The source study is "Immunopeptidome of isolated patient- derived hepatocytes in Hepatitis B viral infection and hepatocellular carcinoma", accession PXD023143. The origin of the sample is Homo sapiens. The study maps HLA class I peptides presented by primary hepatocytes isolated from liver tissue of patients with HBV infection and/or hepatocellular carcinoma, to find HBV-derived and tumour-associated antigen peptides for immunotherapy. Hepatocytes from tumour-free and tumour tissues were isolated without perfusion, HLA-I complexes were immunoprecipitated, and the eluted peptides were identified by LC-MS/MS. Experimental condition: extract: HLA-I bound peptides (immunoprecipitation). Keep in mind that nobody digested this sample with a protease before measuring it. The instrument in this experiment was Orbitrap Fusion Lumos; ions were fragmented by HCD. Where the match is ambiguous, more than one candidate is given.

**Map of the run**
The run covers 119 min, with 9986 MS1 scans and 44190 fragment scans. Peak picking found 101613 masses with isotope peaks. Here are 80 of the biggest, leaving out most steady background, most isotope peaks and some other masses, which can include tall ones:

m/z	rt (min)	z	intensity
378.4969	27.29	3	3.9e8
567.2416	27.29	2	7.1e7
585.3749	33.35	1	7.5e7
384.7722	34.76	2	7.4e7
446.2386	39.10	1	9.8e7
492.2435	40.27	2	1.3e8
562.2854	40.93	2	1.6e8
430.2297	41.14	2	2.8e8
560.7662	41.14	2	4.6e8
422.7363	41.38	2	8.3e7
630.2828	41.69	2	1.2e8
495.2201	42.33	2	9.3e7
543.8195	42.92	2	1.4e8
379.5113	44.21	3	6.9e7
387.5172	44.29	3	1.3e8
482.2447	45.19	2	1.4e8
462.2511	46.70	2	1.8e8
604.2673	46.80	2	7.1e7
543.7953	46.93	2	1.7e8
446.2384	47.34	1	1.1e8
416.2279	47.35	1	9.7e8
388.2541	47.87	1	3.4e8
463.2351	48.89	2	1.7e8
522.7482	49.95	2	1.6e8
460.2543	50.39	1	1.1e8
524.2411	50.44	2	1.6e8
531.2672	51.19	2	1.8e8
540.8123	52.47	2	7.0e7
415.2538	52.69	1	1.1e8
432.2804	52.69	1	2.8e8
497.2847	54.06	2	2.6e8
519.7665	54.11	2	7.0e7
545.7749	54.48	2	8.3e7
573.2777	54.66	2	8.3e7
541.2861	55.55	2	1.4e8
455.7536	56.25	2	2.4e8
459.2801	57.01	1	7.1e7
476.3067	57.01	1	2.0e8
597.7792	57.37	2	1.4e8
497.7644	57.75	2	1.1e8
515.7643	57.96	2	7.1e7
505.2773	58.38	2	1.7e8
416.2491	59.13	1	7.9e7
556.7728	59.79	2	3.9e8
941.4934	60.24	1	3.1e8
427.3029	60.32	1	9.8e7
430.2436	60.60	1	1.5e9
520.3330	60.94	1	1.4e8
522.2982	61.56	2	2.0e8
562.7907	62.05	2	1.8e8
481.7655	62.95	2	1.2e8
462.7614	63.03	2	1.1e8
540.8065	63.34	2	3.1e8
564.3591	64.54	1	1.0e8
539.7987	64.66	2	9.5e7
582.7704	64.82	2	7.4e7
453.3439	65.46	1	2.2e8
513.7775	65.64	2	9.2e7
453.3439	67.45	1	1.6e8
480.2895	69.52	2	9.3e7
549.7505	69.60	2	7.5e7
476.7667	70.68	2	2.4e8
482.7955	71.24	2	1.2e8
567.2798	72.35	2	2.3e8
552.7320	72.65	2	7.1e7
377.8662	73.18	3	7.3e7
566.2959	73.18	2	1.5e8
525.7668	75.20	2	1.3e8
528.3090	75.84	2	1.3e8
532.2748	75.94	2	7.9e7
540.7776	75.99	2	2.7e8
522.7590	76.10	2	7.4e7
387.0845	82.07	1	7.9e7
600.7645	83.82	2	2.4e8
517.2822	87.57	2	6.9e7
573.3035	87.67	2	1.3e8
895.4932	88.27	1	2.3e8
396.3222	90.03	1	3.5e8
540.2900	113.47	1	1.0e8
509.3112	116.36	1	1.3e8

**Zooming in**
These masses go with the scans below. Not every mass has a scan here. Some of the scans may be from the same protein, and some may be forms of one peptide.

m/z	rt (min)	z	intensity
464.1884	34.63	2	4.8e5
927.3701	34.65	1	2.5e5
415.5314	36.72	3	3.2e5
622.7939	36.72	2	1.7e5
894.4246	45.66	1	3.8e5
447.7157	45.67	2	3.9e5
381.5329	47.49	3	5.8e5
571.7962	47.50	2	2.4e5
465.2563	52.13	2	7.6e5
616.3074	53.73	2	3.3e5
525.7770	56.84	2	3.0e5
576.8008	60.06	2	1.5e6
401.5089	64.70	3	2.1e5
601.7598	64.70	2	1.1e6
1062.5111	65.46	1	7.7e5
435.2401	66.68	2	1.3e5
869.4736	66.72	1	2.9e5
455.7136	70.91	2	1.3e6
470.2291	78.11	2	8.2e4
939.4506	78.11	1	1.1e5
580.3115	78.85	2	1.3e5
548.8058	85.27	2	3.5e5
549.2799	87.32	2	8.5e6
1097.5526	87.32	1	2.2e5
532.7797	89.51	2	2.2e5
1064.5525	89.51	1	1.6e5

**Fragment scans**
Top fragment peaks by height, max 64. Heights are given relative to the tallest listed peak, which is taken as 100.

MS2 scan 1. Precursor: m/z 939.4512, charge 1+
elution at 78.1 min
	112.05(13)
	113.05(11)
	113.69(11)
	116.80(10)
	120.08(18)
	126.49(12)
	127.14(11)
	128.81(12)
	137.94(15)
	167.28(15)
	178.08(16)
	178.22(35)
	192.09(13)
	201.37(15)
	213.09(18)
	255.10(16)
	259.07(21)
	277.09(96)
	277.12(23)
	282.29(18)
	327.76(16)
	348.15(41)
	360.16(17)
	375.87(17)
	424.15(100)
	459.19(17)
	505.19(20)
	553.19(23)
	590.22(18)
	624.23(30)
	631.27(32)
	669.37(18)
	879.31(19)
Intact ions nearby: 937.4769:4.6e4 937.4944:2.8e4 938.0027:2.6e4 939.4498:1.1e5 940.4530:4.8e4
Peak assignments:
m/z 120.08: imm. F
m/z 213.09: b(2)-CH4SO
m/z 277.09: b(2)
m/z 348.15: internal FEA
m/z 424.15: b(3)
m/z 553.19: b(4)
m/z 624.23: b(5)
m/z 631.27: b(6)-CH4SO
First choice: M(+15.99)EFEAALL
Posterior probability: 99%
Runners-up: -
Source protein: Akirin-1 (AKIRIN1, Q9H9L7)

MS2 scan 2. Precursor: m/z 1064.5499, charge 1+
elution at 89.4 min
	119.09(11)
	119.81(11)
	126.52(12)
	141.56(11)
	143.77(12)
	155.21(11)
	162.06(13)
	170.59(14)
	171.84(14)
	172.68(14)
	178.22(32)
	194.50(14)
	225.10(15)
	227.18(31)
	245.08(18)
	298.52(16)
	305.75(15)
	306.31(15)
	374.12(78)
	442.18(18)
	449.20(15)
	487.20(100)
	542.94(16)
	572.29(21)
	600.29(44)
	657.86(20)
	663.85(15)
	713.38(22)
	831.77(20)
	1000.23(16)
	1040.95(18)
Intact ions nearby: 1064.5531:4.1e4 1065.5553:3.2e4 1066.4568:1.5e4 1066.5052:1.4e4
Peak assignments:
m/z 245.08: b(2)
m/z 374.12: b(3)
m/z 487.20: b(4)
m/z 572.29: a(5)
m/z 600.29: b(5)
m/z 713.38: b(6)
First choice: DEELLLVAY
Posterior probability: 95%
Runners-up: -
Source protein: E3 ubiquitin-protein ligase UBR1 (UBR1, Q8IWV7)

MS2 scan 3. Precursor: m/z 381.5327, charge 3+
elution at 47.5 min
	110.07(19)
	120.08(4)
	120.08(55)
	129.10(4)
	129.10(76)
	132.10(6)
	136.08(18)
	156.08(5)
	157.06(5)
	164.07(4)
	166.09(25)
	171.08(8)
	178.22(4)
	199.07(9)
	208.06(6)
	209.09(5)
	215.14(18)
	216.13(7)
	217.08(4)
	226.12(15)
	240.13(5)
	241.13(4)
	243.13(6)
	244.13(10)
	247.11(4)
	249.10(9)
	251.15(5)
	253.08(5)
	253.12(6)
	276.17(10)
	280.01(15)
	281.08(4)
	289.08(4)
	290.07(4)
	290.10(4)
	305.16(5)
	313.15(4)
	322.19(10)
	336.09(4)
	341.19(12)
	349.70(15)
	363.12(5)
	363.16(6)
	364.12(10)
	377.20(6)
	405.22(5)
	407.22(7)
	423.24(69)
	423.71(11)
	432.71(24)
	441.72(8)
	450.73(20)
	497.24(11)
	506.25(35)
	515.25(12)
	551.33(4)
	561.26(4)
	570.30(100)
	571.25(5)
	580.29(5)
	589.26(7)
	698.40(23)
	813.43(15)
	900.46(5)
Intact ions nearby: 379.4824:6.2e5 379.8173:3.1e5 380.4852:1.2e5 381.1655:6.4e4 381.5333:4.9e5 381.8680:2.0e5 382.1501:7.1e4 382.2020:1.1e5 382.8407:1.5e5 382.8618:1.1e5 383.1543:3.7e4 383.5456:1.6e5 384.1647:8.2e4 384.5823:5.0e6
Peak assignments:
m/z 120.08: imm. F
m/z 166.09: y(1)
m/z 199.07: internal ES-H2O
m/z 215.14: a(2)
m/z 216.13: internal DK-CO
m/z 217.08: internal ES
m/z 243.13: b(2)
m/z 244.13: internal DK
m/z 305.16: y(2)-NH3
m/z 322.19: y(2)
m/z 341.19: y(5)-NH3^2+
m/z 349.70: y(5)^2+
m/z 405.22: y(3)-H2O
m/z 407.22: y(6)^2+
m/z 423.24: y(3)
m/z 441.72: y(7)-H2O^2+
m/z 450.73: y(7)^2+
m/z 506.25: y(8)-H2O^2+
m/z 515.25: y(8)^2+
m/z 570.30: y(4)
m/z 698.40: y(5)
m/z 813.43: y(6)
m/z 900.46: y(7)
First choice: IESDKFTRF
Posterior probability: 99%
Runners-up: -
Source protein: Beta-adrenergic receptor kinase 1 (GRK2, P25098)

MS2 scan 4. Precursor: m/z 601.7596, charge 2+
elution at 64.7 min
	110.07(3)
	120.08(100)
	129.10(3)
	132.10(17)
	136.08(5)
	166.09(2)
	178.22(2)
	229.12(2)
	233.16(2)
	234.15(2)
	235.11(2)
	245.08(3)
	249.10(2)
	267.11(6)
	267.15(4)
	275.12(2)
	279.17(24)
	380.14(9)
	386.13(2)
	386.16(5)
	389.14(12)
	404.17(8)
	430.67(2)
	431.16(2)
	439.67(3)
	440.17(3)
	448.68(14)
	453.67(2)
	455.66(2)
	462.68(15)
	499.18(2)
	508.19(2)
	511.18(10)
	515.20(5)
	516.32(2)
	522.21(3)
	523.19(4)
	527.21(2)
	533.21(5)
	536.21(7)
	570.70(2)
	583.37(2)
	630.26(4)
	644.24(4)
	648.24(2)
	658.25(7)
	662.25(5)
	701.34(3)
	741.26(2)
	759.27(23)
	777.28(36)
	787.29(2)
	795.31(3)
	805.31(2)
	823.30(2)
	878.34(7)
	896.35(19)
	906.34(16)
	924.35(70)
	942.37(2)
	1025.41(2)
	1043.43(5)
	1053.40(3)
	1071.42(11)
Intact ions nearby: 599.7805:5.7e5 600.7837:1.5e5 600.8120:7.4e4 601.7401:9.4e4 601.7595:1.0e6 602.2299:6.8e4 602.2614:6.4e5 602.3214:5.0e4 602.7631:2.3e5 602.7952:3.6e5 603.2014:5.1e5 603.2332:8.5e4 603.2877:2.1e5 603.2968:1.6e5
Peak assignments:
m/z 110.07: imm. H
m/z 120.08: imm. F
m/z 132.10: y(1)
m/z 245.08: internal ED
m/z 249.10: b(2)-H2O
m/z 267.11: b(2)
m/z 275.12: internal HH
m/z 279.17: y(2)
m/z 380.14: b(6)-H2O^2+
m/z 386.16: b(3)-H2O
m/z 389.14: b(6)^2+
m/z 404.17: b(3)
m/z 453.67: b(7)-H2O^2+
m/z 462.68: b(7)^2+
m/z 511.18: internal HEED
m/z 515.20: b(4)-H2O
m/z 527.21: b(8)-H2O^2+
m/z 533.21: b(4)
m/z 536.21: b(8)^2+
m/z 644.24: b(5)-H2O
m/z 662.25: b(5)
m/z 759.27: b(6)-H2O
m/z 777.28: b(6)
m/z 896.35: a(7)
m/z 906.34: b(7)-H2O
m/z 924.35: b(7)
m/z 1043.43: a(8)
m/z 1053.40: b(8)-H2O
m/z 1071.42: b(8)
First choice: EHHEEDFFL
Posterior probability: 95%
Runners-up: -
Source protein: Gamma-aminobutyric acid receptor-associated protein (GABARAP, O95166)

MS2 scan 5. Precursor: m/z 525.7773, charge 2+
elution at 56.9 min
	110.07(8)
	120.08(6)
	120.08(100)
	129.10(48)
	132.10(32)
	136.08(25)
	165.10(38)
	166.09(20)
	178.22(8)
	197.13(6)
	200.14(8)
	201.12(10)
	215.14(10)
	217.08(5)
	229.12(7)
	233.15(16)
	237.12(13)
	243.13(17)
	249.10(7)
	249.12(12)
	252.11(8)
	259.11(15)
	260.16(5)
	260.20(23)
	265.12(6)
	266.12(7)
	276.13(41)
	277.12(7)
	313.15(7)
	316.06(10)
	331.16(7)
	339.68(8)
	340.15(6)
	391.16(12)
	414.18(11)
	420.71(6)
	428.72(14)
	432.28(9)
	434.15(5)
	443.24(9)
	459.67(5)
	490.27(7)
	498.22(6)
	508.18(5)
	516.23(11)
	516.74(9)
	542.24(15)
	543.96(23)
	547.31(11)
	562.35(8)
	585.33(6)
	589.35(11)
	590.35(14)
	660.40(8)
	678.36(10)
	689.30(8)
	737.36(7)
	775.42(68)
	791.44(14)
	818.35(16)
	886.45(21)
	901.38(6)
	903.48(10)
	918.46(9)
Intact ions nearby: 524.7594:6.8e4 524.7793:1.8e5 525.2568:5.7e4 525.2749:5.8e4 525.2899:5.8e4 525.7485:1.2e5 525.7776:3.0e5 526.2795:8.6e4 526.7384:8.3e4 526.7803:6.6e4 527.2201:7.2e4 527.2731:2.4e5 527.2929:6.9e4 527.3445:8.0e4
Peak assignments:
m/z 120.08: imm. F
m/z 132.10: y(1)
m/z 259.11: b(2)-NH3
m/z 260.20: y(2)
m/z 276.13: b(2)
m/z 391.16: b(3)
m/z 432.28: y(4)
m/z 443.24: y(8)-H2O^2+
m/z 547.31: y(5)
m/z 660.40: y(6)
m/z 775.42: y(7)
m/z 886.45: y(8)-NH3
m/z 903.48: y(8)
First choice: FQDLDTAKL
Posterior probability: 99%
Runners-up: -
Source protein: RAB7A-interacting MON1-CCZ1 complex subunit 1 (RIMOC1, A6NDU8)

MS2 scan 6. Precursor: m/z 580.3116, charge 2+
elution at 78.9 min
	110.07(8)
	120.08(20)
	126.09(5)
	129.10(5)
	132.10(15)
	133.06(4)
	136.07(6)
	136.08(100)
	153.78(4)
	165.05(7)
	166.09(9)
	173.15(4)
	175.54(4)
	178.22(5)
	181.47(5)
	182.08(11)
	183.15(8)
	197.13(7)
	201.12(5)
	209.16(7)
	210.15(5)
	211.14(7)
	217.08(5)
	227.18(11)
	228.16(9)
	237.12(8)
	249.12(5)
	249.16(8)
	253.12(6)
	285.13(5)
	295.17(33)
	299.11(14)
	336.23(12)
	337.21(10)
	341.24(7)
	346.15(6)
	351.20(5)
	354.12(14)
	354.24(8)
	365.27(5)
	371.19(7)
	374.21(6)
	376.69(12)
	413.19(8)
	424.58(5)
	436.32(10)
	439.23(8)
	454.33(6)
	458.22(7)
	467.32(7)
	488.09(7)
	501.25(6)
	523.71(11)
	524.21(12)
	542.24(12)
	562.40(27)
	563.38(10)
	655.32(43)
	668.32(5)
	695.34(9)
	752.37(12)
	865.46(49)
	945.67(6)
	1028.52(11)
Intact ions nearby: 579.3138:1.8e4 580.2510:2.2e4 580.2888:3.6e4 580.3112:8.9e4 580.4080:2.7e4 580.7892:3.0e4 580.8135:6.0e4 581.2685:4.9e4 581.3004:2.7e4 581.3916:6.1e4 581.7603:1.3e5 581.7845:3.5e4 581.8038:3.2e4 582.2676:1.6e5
Peak assignments:
m/z 110.07: imm. H
m/z 120.08: imm. F
m/z 132.10: y(1)
m/z 136.08: imm. Y
m/z 183.15: internal LP-CO
m/z 211.14: internal LP
m/z 285.13: b(2)
m/z 295.17: y(2)
m/z 371.19: internal QEL
m/z 374.21: internal PLY
m/z 376.69: b(6)^2+
m/z 413.19: b(3)
m/z 542.24: b(4)
m/z 655.32: b(5)
m/z 752.37: b(6)
m/z 865.46: b(7)
m/z 1028.52: b(8)
First choice: FHQELPLYI
Posterior probability: 99%
Runners-up: -
Source protein: General transcription factor 3C polypeptide 5 (GTF3C5, Q9Y5Q8)

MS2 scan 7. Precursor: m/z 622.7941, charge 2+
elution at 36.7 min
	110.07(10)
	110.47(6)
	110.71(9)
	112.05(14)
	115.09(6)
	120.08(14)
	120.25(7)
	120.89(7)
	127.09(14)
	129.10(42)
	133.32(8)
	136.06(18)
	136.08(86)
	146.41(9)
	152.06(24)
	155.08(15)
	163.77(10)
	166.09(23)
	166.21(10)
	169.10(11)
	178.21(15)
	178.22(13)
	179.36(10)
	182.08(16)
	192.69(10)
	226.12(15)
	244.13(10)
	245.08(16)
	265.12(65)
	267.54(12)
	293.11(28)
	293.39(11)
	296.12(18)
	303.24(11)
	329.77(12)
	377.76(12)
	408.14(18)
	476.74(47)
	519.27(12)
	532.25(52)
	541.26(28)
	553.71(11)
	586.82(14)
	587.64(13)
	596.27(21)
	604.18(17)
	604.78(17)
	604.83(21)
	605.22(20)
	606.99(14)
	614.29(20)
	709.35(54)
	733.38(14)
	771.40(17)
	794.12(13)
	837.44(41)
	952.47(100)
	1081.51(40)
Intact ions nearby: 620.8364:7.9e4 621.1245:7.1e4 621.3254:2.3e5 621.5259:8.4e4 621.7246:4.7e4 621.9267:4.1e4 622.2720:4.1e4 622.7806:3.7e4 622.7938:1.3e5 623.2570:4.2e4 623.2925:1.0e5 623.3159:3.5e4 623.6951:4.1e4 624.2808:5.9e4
Peak assignments:
m/z 136.08: imm. Y
m/z 182.08: y(1)
m/z 244.13: internal DK
m/z 245.08: internal ED
m/z 265.12: a(2)
m/z 293.11: b(2)
m/z 408.14: b(3)
m/z 476.74: y(7)^2+
m/z 532.25: b(8)^2+
m/z 541.26: y(8)^2+
m/z 596.27: y(4)
m/z 709.35: y(5)
m/z 837.44: y(6)
m/z 952.47: y(7)
m/z 1081.51: y(8)
First choice: YEDKIREEY
Posterior probability: 99%
Runners-up: -
Source protein: Akirin-1 (AKIRIN1, Q9H9L7)

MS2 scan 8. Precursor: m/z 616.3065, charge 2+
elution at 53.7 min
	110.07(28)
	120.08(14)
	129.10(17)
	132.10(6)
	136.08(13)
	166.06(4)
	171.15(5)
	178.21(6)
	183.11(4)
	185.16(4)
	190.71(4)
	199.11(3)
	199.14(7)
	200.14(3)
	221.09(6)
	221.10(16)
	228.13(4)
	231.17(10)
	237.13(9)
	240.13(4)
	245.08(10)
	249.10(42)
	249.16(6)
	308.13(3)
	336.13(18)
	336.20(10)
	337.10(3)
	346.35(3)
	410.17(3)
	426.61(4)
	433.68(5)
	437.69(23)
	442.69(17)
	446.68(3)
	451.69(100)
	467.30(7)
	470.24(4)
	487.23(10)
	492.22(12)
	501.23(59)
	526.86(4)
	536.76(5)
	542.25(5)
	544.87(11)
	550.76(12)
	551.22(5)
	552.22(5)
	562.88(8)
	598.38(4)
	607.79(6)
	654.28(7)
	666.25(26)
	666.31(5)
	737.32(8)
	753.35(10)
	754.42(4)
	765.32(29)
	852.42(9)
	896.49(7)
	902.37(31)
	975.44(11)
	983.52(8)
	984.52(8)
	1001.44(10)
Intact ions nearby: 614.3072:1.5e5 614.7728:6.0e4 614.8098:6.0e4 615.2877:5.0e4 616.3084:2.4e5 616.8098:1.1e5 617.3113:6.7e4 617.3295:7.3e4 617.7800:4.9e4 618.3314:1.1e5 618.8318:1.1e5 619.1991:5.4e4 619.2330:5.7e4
Peak assignments:
m/z 110.07: imm. H
m/z 132.10: y(1)
m/z 171.15: internal VV-CO
m/z 199.14: internal VV
m/z 221.10: a(2)
m/z 231.17: y(2)
m/z 237.13: internal VH
m/z 249.10: b(2)
m/z 308.13: a(3)
m/z 336.13: b(3)
m/z 336.20: internal VHV
m/z 442.69: b(8)-H2O^2+
m/z 451.69: b(8)^2+
m/z 467.30: y(4)
m/z 492.22: b(9)-H2O^2+
m/z 501.23: b(9)^2+
m/z 550.76: b(10)^2+
m/z 551.22: b(5)
m/z 607.79: precursor-NH3^2+
m/z 666.25: b(6)
m/z 737.32: a(7)
m/z 765.32: b(7)
m/z 896.49: y(8)
m/z 902.37: b(8)
m/z 983.52: y(9)
m/z 984.52: y(9) iso1
m/z 1001.44: b(9)
First choice: (-17.03)-QHSSQDVHVVL
Posterior probability: 99%
Runners-up: -
Source protein: NSFL1 cofactor p47 (NSFL1C, Q9UNZ2)

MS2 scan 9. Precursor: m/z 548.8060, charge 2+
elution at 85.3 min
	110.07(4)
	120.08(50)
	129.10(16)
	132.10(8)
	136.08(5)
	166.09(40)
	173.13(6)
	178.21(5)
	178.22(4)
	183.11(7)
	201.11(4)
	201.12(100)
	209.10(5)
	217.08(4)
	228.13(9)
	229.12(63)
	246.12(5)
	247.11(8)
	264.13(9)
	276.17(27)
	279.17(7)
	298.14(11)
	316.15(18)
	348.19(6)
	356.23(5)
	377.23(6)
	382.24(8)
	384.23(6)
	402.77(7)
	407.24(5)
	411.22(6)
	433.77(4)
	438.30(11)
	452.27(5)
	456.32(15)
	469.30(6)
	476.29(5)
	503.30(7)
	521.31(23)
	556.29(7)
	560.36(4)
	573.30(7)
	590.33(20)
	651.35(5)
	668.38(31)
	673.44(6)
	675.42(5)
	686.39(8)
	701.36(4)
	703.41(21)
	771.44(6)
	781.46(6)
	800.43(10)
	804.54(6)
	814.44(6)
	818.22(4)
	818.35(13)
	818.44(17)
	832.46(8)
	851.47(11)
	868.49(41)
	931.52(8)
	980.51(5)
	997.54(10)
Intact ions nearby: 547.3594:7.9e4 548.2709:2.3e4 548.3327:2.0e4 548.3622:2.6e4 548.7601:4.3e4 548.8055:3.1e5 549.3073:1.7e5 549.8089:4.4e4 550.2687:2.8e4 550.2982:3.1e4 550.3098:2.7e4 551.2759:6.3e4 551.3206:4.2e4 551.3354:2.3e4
Peak assignments:
m/z 120.08: imm. F
m/z 166.09: y(1)
m/z 201.12: a(2)
m/z 217.08: internal ES
m/z 228.13: internal NL
m/z 229.12: b(2)
m/z 276.17: internal FK
m/z 279.17: y(2)
m/z 298.14: b(3)-H2O
m/z 316.15: b(3)
m/z 348.19: internal SLF
m/z 356.23: internal KNL
m/z 411.22: b(4)-H2O
m/z 476.29: internal SLFK
m/z 503.30: y(4)-H2O
m/z 521.31: y(4)
m/z 651.35: y(5)-NH3
m/z 668.38: y(5)
m/z 686.39: b(6)-H2O
m/z 781.46: y(6)
m/z 800.43: b(7)-H2O
m/z 818.44: b(7)
m/z 851.47: y(7)-NH3
m/z 868.49: y(7)
m/z 931.52: b(8)
m/z 980.51: y(8)-NH3
m/z 997.54: y(8)
First choice: VESLFKNLF
Posterior probability: 99%
Runners-up: -
Source protein: Leptin receptor (LEPR, P48357)

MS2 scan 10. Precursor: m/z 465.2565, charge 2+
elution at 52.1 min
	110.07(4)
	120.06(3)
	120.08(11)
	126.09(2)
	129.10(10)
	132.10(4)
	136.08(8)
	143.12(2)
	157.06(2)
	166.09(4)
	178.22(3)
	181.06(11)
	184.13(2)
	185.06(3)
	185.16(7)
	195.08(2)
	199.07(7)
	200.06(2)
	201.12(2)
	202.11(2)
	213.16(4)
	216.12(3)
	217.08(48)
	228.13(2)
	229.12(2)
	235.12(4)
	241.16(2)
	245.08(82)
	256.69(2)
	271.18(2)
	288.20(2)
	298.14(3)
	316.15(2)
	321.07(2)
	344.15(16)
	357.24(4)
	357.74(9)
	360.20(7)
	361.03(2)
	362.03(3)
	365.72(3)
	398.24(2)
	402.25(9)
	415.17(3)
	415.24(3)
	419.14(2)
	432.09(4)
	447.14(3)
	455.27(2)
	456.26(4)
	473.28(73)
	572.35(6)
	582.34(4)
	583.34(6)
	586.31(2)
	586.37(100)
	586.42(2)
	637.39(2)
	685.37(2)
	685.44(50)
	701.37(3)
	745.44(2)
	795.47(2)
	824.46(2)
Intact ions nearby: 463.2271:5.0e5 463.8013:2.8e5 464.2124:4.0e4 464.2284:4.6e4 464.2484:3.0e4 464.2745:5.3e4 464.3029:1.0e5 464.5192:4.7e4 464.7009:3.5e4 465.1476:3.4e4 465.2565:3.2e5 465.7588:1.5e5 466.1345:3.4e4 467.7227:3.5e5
Peak assignments:
m/z 132.10: y(1)
m/z 185.16: internal VL-CO
m/z 201.12: internal EV-CO
m/z 213.16: internal VL
m/z 217.08: a(2)
m/z 229.12: internal EV
m/z 245.08: b(2)
m/z 271.18: y(2)-NH3
m/z 288.20: y(2)
m/z 316.15: a(3)
m/z 344.15: b(3)
m/z 398.24: internal VLAN
m/z 402.25: y(3)
m/z 455.27: y(4)-H2O
m/z 456.26: y(4)-NH3
m/z 473.28: y(4)
m/z 586.37: y(5)
m/z 685.44: y(6)
First choice: DEVLANRL
Posterior probability: 99%
Runners-up: -
Source protein: DNA-dependent protein kinase catalytic subunit (PRKDC, P78527)

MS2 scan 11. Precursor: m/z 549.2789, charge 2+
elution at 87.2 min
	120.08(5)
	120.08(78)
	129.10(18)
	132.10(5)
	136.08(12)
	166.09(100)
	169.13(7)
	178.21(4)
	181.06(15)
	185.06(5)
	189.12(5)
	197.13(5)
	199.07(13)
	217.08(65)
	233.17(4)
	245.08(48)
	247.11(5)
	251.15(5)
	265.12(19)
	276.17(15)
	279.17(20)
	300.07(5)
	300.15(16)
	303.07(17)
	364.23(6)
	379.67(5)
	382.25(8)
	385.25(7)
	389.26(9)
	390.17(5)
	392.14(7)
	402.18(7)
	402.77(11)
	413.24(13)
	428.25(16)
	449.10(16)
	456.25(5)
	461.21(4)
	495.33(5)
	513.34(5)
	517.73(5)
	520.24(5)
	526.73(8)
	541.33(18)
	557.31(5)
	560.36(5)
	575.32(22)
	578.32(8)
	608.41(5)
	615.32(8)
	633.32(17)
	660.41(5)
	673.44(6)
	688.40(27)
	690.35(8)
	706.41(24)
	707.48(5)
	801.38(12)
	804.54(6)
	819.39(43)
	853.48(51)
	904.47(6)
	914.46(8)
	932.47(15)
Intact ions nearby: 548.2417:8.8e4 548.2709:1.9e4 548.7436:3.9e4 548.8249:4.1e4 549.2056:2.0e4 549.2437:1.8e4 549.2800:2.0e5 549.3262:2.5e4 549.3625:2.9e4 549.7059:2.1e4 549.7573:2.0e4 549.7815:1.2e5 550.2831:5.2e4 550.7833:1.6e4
Peak assignments:
m/z 120.08: imm. F
m/z 166.09: y(1)
m/z 217.08: a(2)
m/z 245.08: b(2)
m/z 276.17: internal FK
m/z 279.17: y(2)
m/z 300.15: internal IGE
m/z 389.26: internal FKI
m/z 392.14: b(3)
m/z 413.24: internal IGEL
m/z 428.25: internal KIGE
m/z 520.24: b(4)
m/z 578.32: y(5)
m/z 615.32: b(5)-H2O
m/z 633.32: b(5)
m/z 688.40: y(6)-H2O
m/z 690.35: b(6)
m/z 706.41: y(6)
m/z 801.38: b(7)-H2O
m/z 819.39: b(7)
m/z 853.48: y(7)
m/z 904.47: a(8)
m/z 914.46: b(8)-H2O
m/z 932.47: b(8)
First choice: DEFKIGELF
Posterior probability: 99%
Runners-up: -
Source protein: DNA-dependent protein kinase catalytic subunit (PRKDC, P78527)

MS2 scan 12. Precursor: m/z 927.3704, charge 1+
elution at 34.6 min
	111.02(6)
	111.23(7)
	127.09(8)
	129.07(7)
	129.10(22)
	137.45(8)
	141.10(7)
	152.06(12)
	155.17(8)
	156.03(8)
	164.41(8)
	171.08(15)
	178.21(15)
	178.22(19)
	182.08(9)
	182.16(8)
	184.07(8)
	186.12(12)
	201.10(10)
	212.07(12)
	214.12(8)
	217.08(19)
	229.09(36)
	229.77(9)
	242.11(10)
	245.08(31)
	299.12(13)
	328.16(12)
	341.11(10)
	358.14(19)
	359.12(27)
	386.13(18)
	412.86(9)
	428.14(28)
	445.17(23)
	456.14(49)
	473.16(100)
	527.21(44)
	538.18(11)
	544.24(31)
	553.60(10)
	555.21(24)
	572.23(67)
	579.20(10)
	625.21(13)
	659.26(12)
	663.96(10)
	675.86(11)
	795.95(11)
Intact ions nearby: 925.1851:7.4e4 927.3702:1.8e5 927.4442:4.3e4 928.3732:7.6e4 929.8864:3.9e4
Peak assignments:
m/z 182.08: y(1)
m/z 217.08: a(2)
m/z 245.08: b(2)
m/z 328.16: internal NNV
m/z 358.14: internal ENN
m/z 359.12: b(3)
m/z 445.17: a(4)
m/z 456.14: b(4)-NH3
m/z 473.16: b(4)
m/z 544.24: a(5)
m/z 555.21: b(5)-NH3
m/z 572.23: b(5)
m/z 659.26: b(6)
First choice: DENNVSSY
Posterior probability: 99%
Runners-up: -
Source protein: DNA-dependent protein kinase catalytic subunit (PRKDC, P78527)

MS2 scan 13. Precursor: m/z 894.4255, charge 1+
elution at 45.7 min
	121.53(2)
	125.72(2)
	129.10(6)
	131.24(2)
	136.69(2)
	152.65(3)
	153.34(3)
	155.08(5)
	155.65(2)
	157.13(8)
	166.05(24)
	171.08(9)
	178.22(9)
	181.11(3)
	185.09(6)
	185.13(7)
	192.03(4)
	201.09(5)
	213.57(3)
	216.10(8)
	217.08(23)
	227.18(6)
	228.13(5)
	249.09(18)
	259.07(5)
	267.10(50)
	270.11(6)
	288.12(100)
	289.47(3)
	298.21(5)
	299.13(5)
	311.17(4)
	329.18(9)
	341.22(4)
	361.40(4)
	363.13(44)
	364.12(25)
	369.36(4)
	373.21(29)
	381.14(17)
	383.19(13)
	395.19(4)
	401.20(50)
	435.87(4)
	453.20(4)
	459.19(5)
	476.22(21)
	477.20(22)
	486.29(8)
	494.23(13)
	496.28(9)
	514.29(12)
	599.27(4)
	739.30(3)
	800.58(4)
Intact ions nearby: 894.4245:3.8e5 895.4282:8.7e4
Peak assignments:
m/z 157.13: internal AI-CO
m/z 166.05: y(1)
m/z 185.13: internal AI
m/z 201.09: internal EA
m/z 216.10: internal NT
m/z 217.08: b(2)
m/z 227.18: internal IL
m/z 228.13: internal LN
m/z 249.09: y(2)-H2O
m/z 267.10: y(2)
m/z 288.12: b(3)
m/z 298.21: internal AIL
m/z 311.17: internal LNT-H2O
m/z 329.18: internal LNT
m/z 341.22: internal ILN
m/z 363.13: y(3)-H2O
m/z 373.21: a(4)
m/z 381.14: y(3)
m/z 383.19: b(4)-H2O
m/z 401.20: b(4)
m/z 476.22: y(4)-H2O
m/z 477.20: y(4)-NH3
m/z 486.29: a(5)
m/z 494.23: y(4)
m/z 496.28: b(5)-H2O
m/z 514.29: b(5)
First choice: SEAILNTM(+15.99)
Posterior probability: 99%
Runners-up: -
Source protein: Serine/threonine-protein kinase PINK1, mitochondrial (PINK1, Q9BXM7)

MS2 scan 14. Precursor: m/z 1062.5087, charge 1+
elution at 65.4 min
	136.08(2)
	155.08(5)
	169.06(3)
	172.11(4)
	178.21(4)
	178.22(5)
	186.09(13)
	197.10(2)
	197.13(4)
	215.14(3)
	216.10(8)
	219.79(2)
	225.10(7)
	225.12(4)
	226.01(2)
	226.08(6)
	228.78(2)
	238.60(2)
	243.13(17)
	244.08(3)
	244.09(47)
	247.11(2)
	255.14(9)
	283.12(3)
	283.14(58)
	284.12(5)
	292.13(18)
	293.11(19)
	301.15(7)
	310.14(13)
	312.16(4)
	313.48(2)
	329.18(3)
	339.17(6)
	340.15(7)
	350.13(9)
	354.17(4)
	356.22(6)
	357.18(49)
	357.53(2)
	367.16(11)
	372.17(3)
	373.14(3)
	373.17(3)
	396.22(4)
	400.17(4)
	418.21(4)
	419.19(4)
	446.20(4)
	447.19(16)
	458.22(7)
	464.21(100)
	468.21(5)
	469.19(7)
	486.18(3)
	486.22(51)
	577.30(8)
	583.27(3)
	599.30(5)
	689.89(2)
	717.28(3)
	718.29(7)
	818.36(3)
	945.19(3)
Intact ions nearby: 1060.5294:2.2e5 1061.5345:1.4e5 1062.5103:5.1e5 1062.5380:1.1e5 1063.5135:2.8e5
Peak assignments:
m/z 136.08: imm. Y
m/z 155.08: internal PG
m/z 186.09: internal GQ
m/z 215.14: internal EL-CO
m/z 216.10: a(2)
m/z 225.12: internal EL-H2O
m/z 243.13: internal EL
m/z 244.09: b(2)
m/z 283.14: internal PGQ
m/z 292.13: y(2)-H2O
m/z 310.14: y(2)
m/z 329.18: a(3)
m/z 354.17: internal ELE-H2O
m/z 356.22: internal LEI
m/z 357.18: b(3)
m/z 367.16: y(3)
m/z 372.17: internal ELE
m/z 396.22: internal IPGQ
m/z 446.20: y(4)-H2O
m/z 447.19: y(4)-NH3
m/z 458.22: a(4)
m/z 464.21: y(4)
m/z 468.21: b(4)-H2O
m/z 469.19: b(4)-NH3
m/z 486.22: b(4)
m/z 577.30: y(5)
m/z 599.30: b(5)
First choice: NELEIPGQY
Posterior probability: 99%
Runners-up: -
Source protein: DNA-dependent protein kinase catalytic subunit (PRKDC, P78527)

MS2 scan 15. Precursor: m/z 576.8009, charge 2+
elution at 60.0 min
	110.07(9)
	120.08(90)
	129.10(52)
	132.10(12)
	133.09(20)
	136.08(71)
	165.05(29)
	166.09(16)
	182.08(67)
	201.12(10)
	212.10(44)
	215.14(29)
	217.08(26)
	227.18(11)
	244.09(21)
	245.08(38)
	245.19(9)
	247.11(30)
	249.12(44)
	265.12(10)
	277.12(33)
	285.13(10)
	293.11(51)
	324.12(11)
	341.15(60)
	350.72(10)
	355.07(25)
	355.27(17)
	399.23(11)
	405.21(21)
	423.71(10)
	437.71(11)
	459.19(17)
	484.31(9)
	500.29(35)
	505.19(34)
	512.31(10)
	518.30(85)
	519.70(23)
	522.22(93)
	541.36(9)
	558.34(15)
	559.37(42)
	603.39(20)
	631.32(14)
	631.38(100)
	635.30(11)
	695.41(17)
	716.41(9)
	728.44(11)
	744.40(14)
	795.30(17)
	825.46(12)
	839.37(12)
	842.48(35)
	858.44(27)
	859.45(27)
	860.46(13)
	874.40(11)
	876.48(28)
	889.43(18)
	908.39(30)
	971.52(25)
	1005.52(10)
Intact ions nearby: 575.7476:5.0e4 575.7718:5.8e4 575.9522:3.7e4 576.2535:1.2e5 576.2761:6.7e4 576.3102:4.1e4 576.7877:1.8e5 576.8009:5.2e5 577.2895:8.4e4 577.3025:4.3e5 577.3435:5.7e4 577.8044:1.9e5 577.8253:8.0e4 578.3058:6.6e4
Peak assignments:
m/z 120.08: imm. F
m/z 136.08: imm. Y
m/z 182.08: y(1)
m/z 212.10: internal PN
m/z 227.18: internal IL
m/z 244.09: internal NE
m/z 249.12: a(2)
m/z 277.12: b(2)
m/z 293.11: y(2)-H2O
m/z 341.15: internal PNE
m/z 355.27: internal KIL
m/z 405.21: b(3)
m/z 484.31: internal EKIL
m/z 500.29: b(4)-H2O
m/z 505.19: y(4)-NH3
m/z 518.30: b(4)
m/z 522.22: y(4)
m/z 603.39: a(5)
m/z 631.38: b(5)
m/z 635.30: y(5)
m/z 728.44: b(6)
m/z 825.46: b(7)-NH3
m/z 842.48: b(7)
m/z 859.45: y(7)-NH3
m/z 876.48: y(7)
m/z 971.52: b(8)
m/z 1005.52: y(8)
First choice: FEKILPNEY
Posterior probability: 99%
Runners-up: -
Source protein: ABC-type organic anion transporter ABCA8 (ABCA8, O94911)

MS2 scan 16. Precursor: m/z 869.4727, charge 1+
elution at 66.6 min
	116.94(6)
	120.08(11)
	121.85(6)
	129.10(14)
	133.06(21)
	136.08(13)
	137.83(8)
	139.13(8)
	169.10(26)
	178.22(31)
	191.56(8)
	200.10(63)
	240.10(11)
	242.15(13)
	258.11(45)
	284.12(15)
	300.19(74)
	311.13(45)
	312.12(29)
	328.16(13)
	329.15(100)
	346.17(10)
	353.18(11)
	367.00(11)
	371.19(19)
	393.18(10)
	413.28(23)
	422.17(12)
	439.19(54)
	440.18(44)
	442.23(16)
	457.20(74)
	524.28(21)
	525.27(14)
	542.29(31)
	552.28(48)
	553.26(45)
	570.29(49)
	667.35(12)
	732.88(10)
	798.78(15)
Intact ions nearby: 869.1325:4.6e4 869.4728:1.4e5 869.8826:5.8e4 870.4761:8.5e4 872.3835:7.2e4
Peak assignments:
m/z 169.10: internal PA
m/z 200.10: internal AQ
m/z 242.15: internal QL
m/z 258.11: b(2)
m/z 300.19: y(3)
m/z 329.15: b(3)
m/z 413.28: y(4)
m/z 439.19: b(4)-H2O
m/z 440.18: b(4)-NH3
m/z 442.23: internal EAQL
m/z 457.20: b(4)
m/z 542.29: a(5)
m/z 552.28: b(5)-H2O
m/z 553.26: b(5)-NH3
m/z 570.29: b(5)
First choice: QEAQLPAL
Posterior probability: 99%
Runners-up: -
Source protein: Serine/threonine-protein kinase PINK1, mitochondrial (PINK1, Q9BXM7)

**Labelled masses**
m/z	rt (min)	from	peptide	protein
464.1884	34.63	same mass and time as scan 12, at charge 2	DENNVSSY	PRKDC
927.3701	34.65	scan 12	DENNVSSY	PRKDC
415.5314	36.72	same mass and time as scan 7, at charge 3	YEDKIREEY	AKIRIN1
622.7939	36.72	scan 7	YEDKIREEY	AKIRIN1
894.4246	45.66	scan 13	SEAILNTM(+15.99)	PINK1
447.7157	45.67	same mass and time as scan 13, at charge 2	SEAILNTM(+15.99)	PINK1
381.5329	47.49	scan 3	IESDKFTRF	GRK2
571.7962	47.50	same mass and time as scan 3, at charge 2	IESDKFTRF	GRK2
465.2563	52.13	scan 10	DEVLANRL	PRKDC
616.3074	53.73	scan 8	(-17.03)-QHSSQDVHVVL	NSFL1C
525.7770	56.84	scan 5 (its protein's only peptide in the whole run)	FQDLDTAKL	RIMOC1 (rests on one peptide)
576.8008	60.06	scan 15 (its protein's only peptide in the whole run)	FEKILPNEY	ABCA8 (rests on one peptide)
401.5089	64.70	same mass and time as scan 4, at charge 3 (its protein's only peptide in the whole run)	EHHEEDFFL	GABARAP (rests on one peptide)
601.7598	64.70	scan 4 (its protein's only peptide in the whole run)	EHHEEDFFL	GABARAP (rests on one peptide)
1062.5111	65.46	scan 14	NELEIPGQY	PRKDC
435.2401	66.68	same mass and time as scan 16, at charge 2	QEAQLPAL	PINK1
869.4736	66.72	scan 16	QEAQLPAL	PINK1
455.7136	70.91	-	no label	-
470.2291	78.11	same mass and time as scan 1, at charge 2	M(+15.99)EFEAALL	AKIRIN1
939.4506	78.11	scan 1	M(+15.99)EFEAALL	AKIRIN1
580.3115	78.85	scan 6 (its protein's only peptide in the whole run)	FHQELPLYI	GTF3C5 (rests on one peptide)
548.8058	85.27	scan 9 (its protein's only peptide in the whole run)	VESLFKNLF	LEPR (rests on one peptide)
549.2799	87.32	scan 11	DEFKIGELF	PRKDC
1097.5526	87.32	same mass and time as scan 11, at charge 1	DEFKIGELF	PRKDC
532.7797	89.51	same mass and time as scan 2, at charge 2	DEELLLVAY	UBR1
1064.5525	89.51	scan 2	DEELLLVAY	UBR1

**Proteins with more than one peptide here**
- Scans 1 and 7: 2 peptides of Akirin-1 (AKIRIN1, Q9H9L7). These scans cover residues 11-18 and 148-156 of its 192 residues.
- Scans 10, 11, 12 and 14: 4 peptides of DNA-dependent protein kinase catalytic subunit (PRKDC, P78527). These scans cover residues 145-153, 2208-2215, 3308-3315 and 3697-3705 of its 4128 residues.
- Scans 13 and 16: 2 peptides of Serine/threonine-protein kinase PINK1, mitochondrial (PINK1, Q9BXM7). These scans cover residues 230-237 and 467-474 of its 581 residues.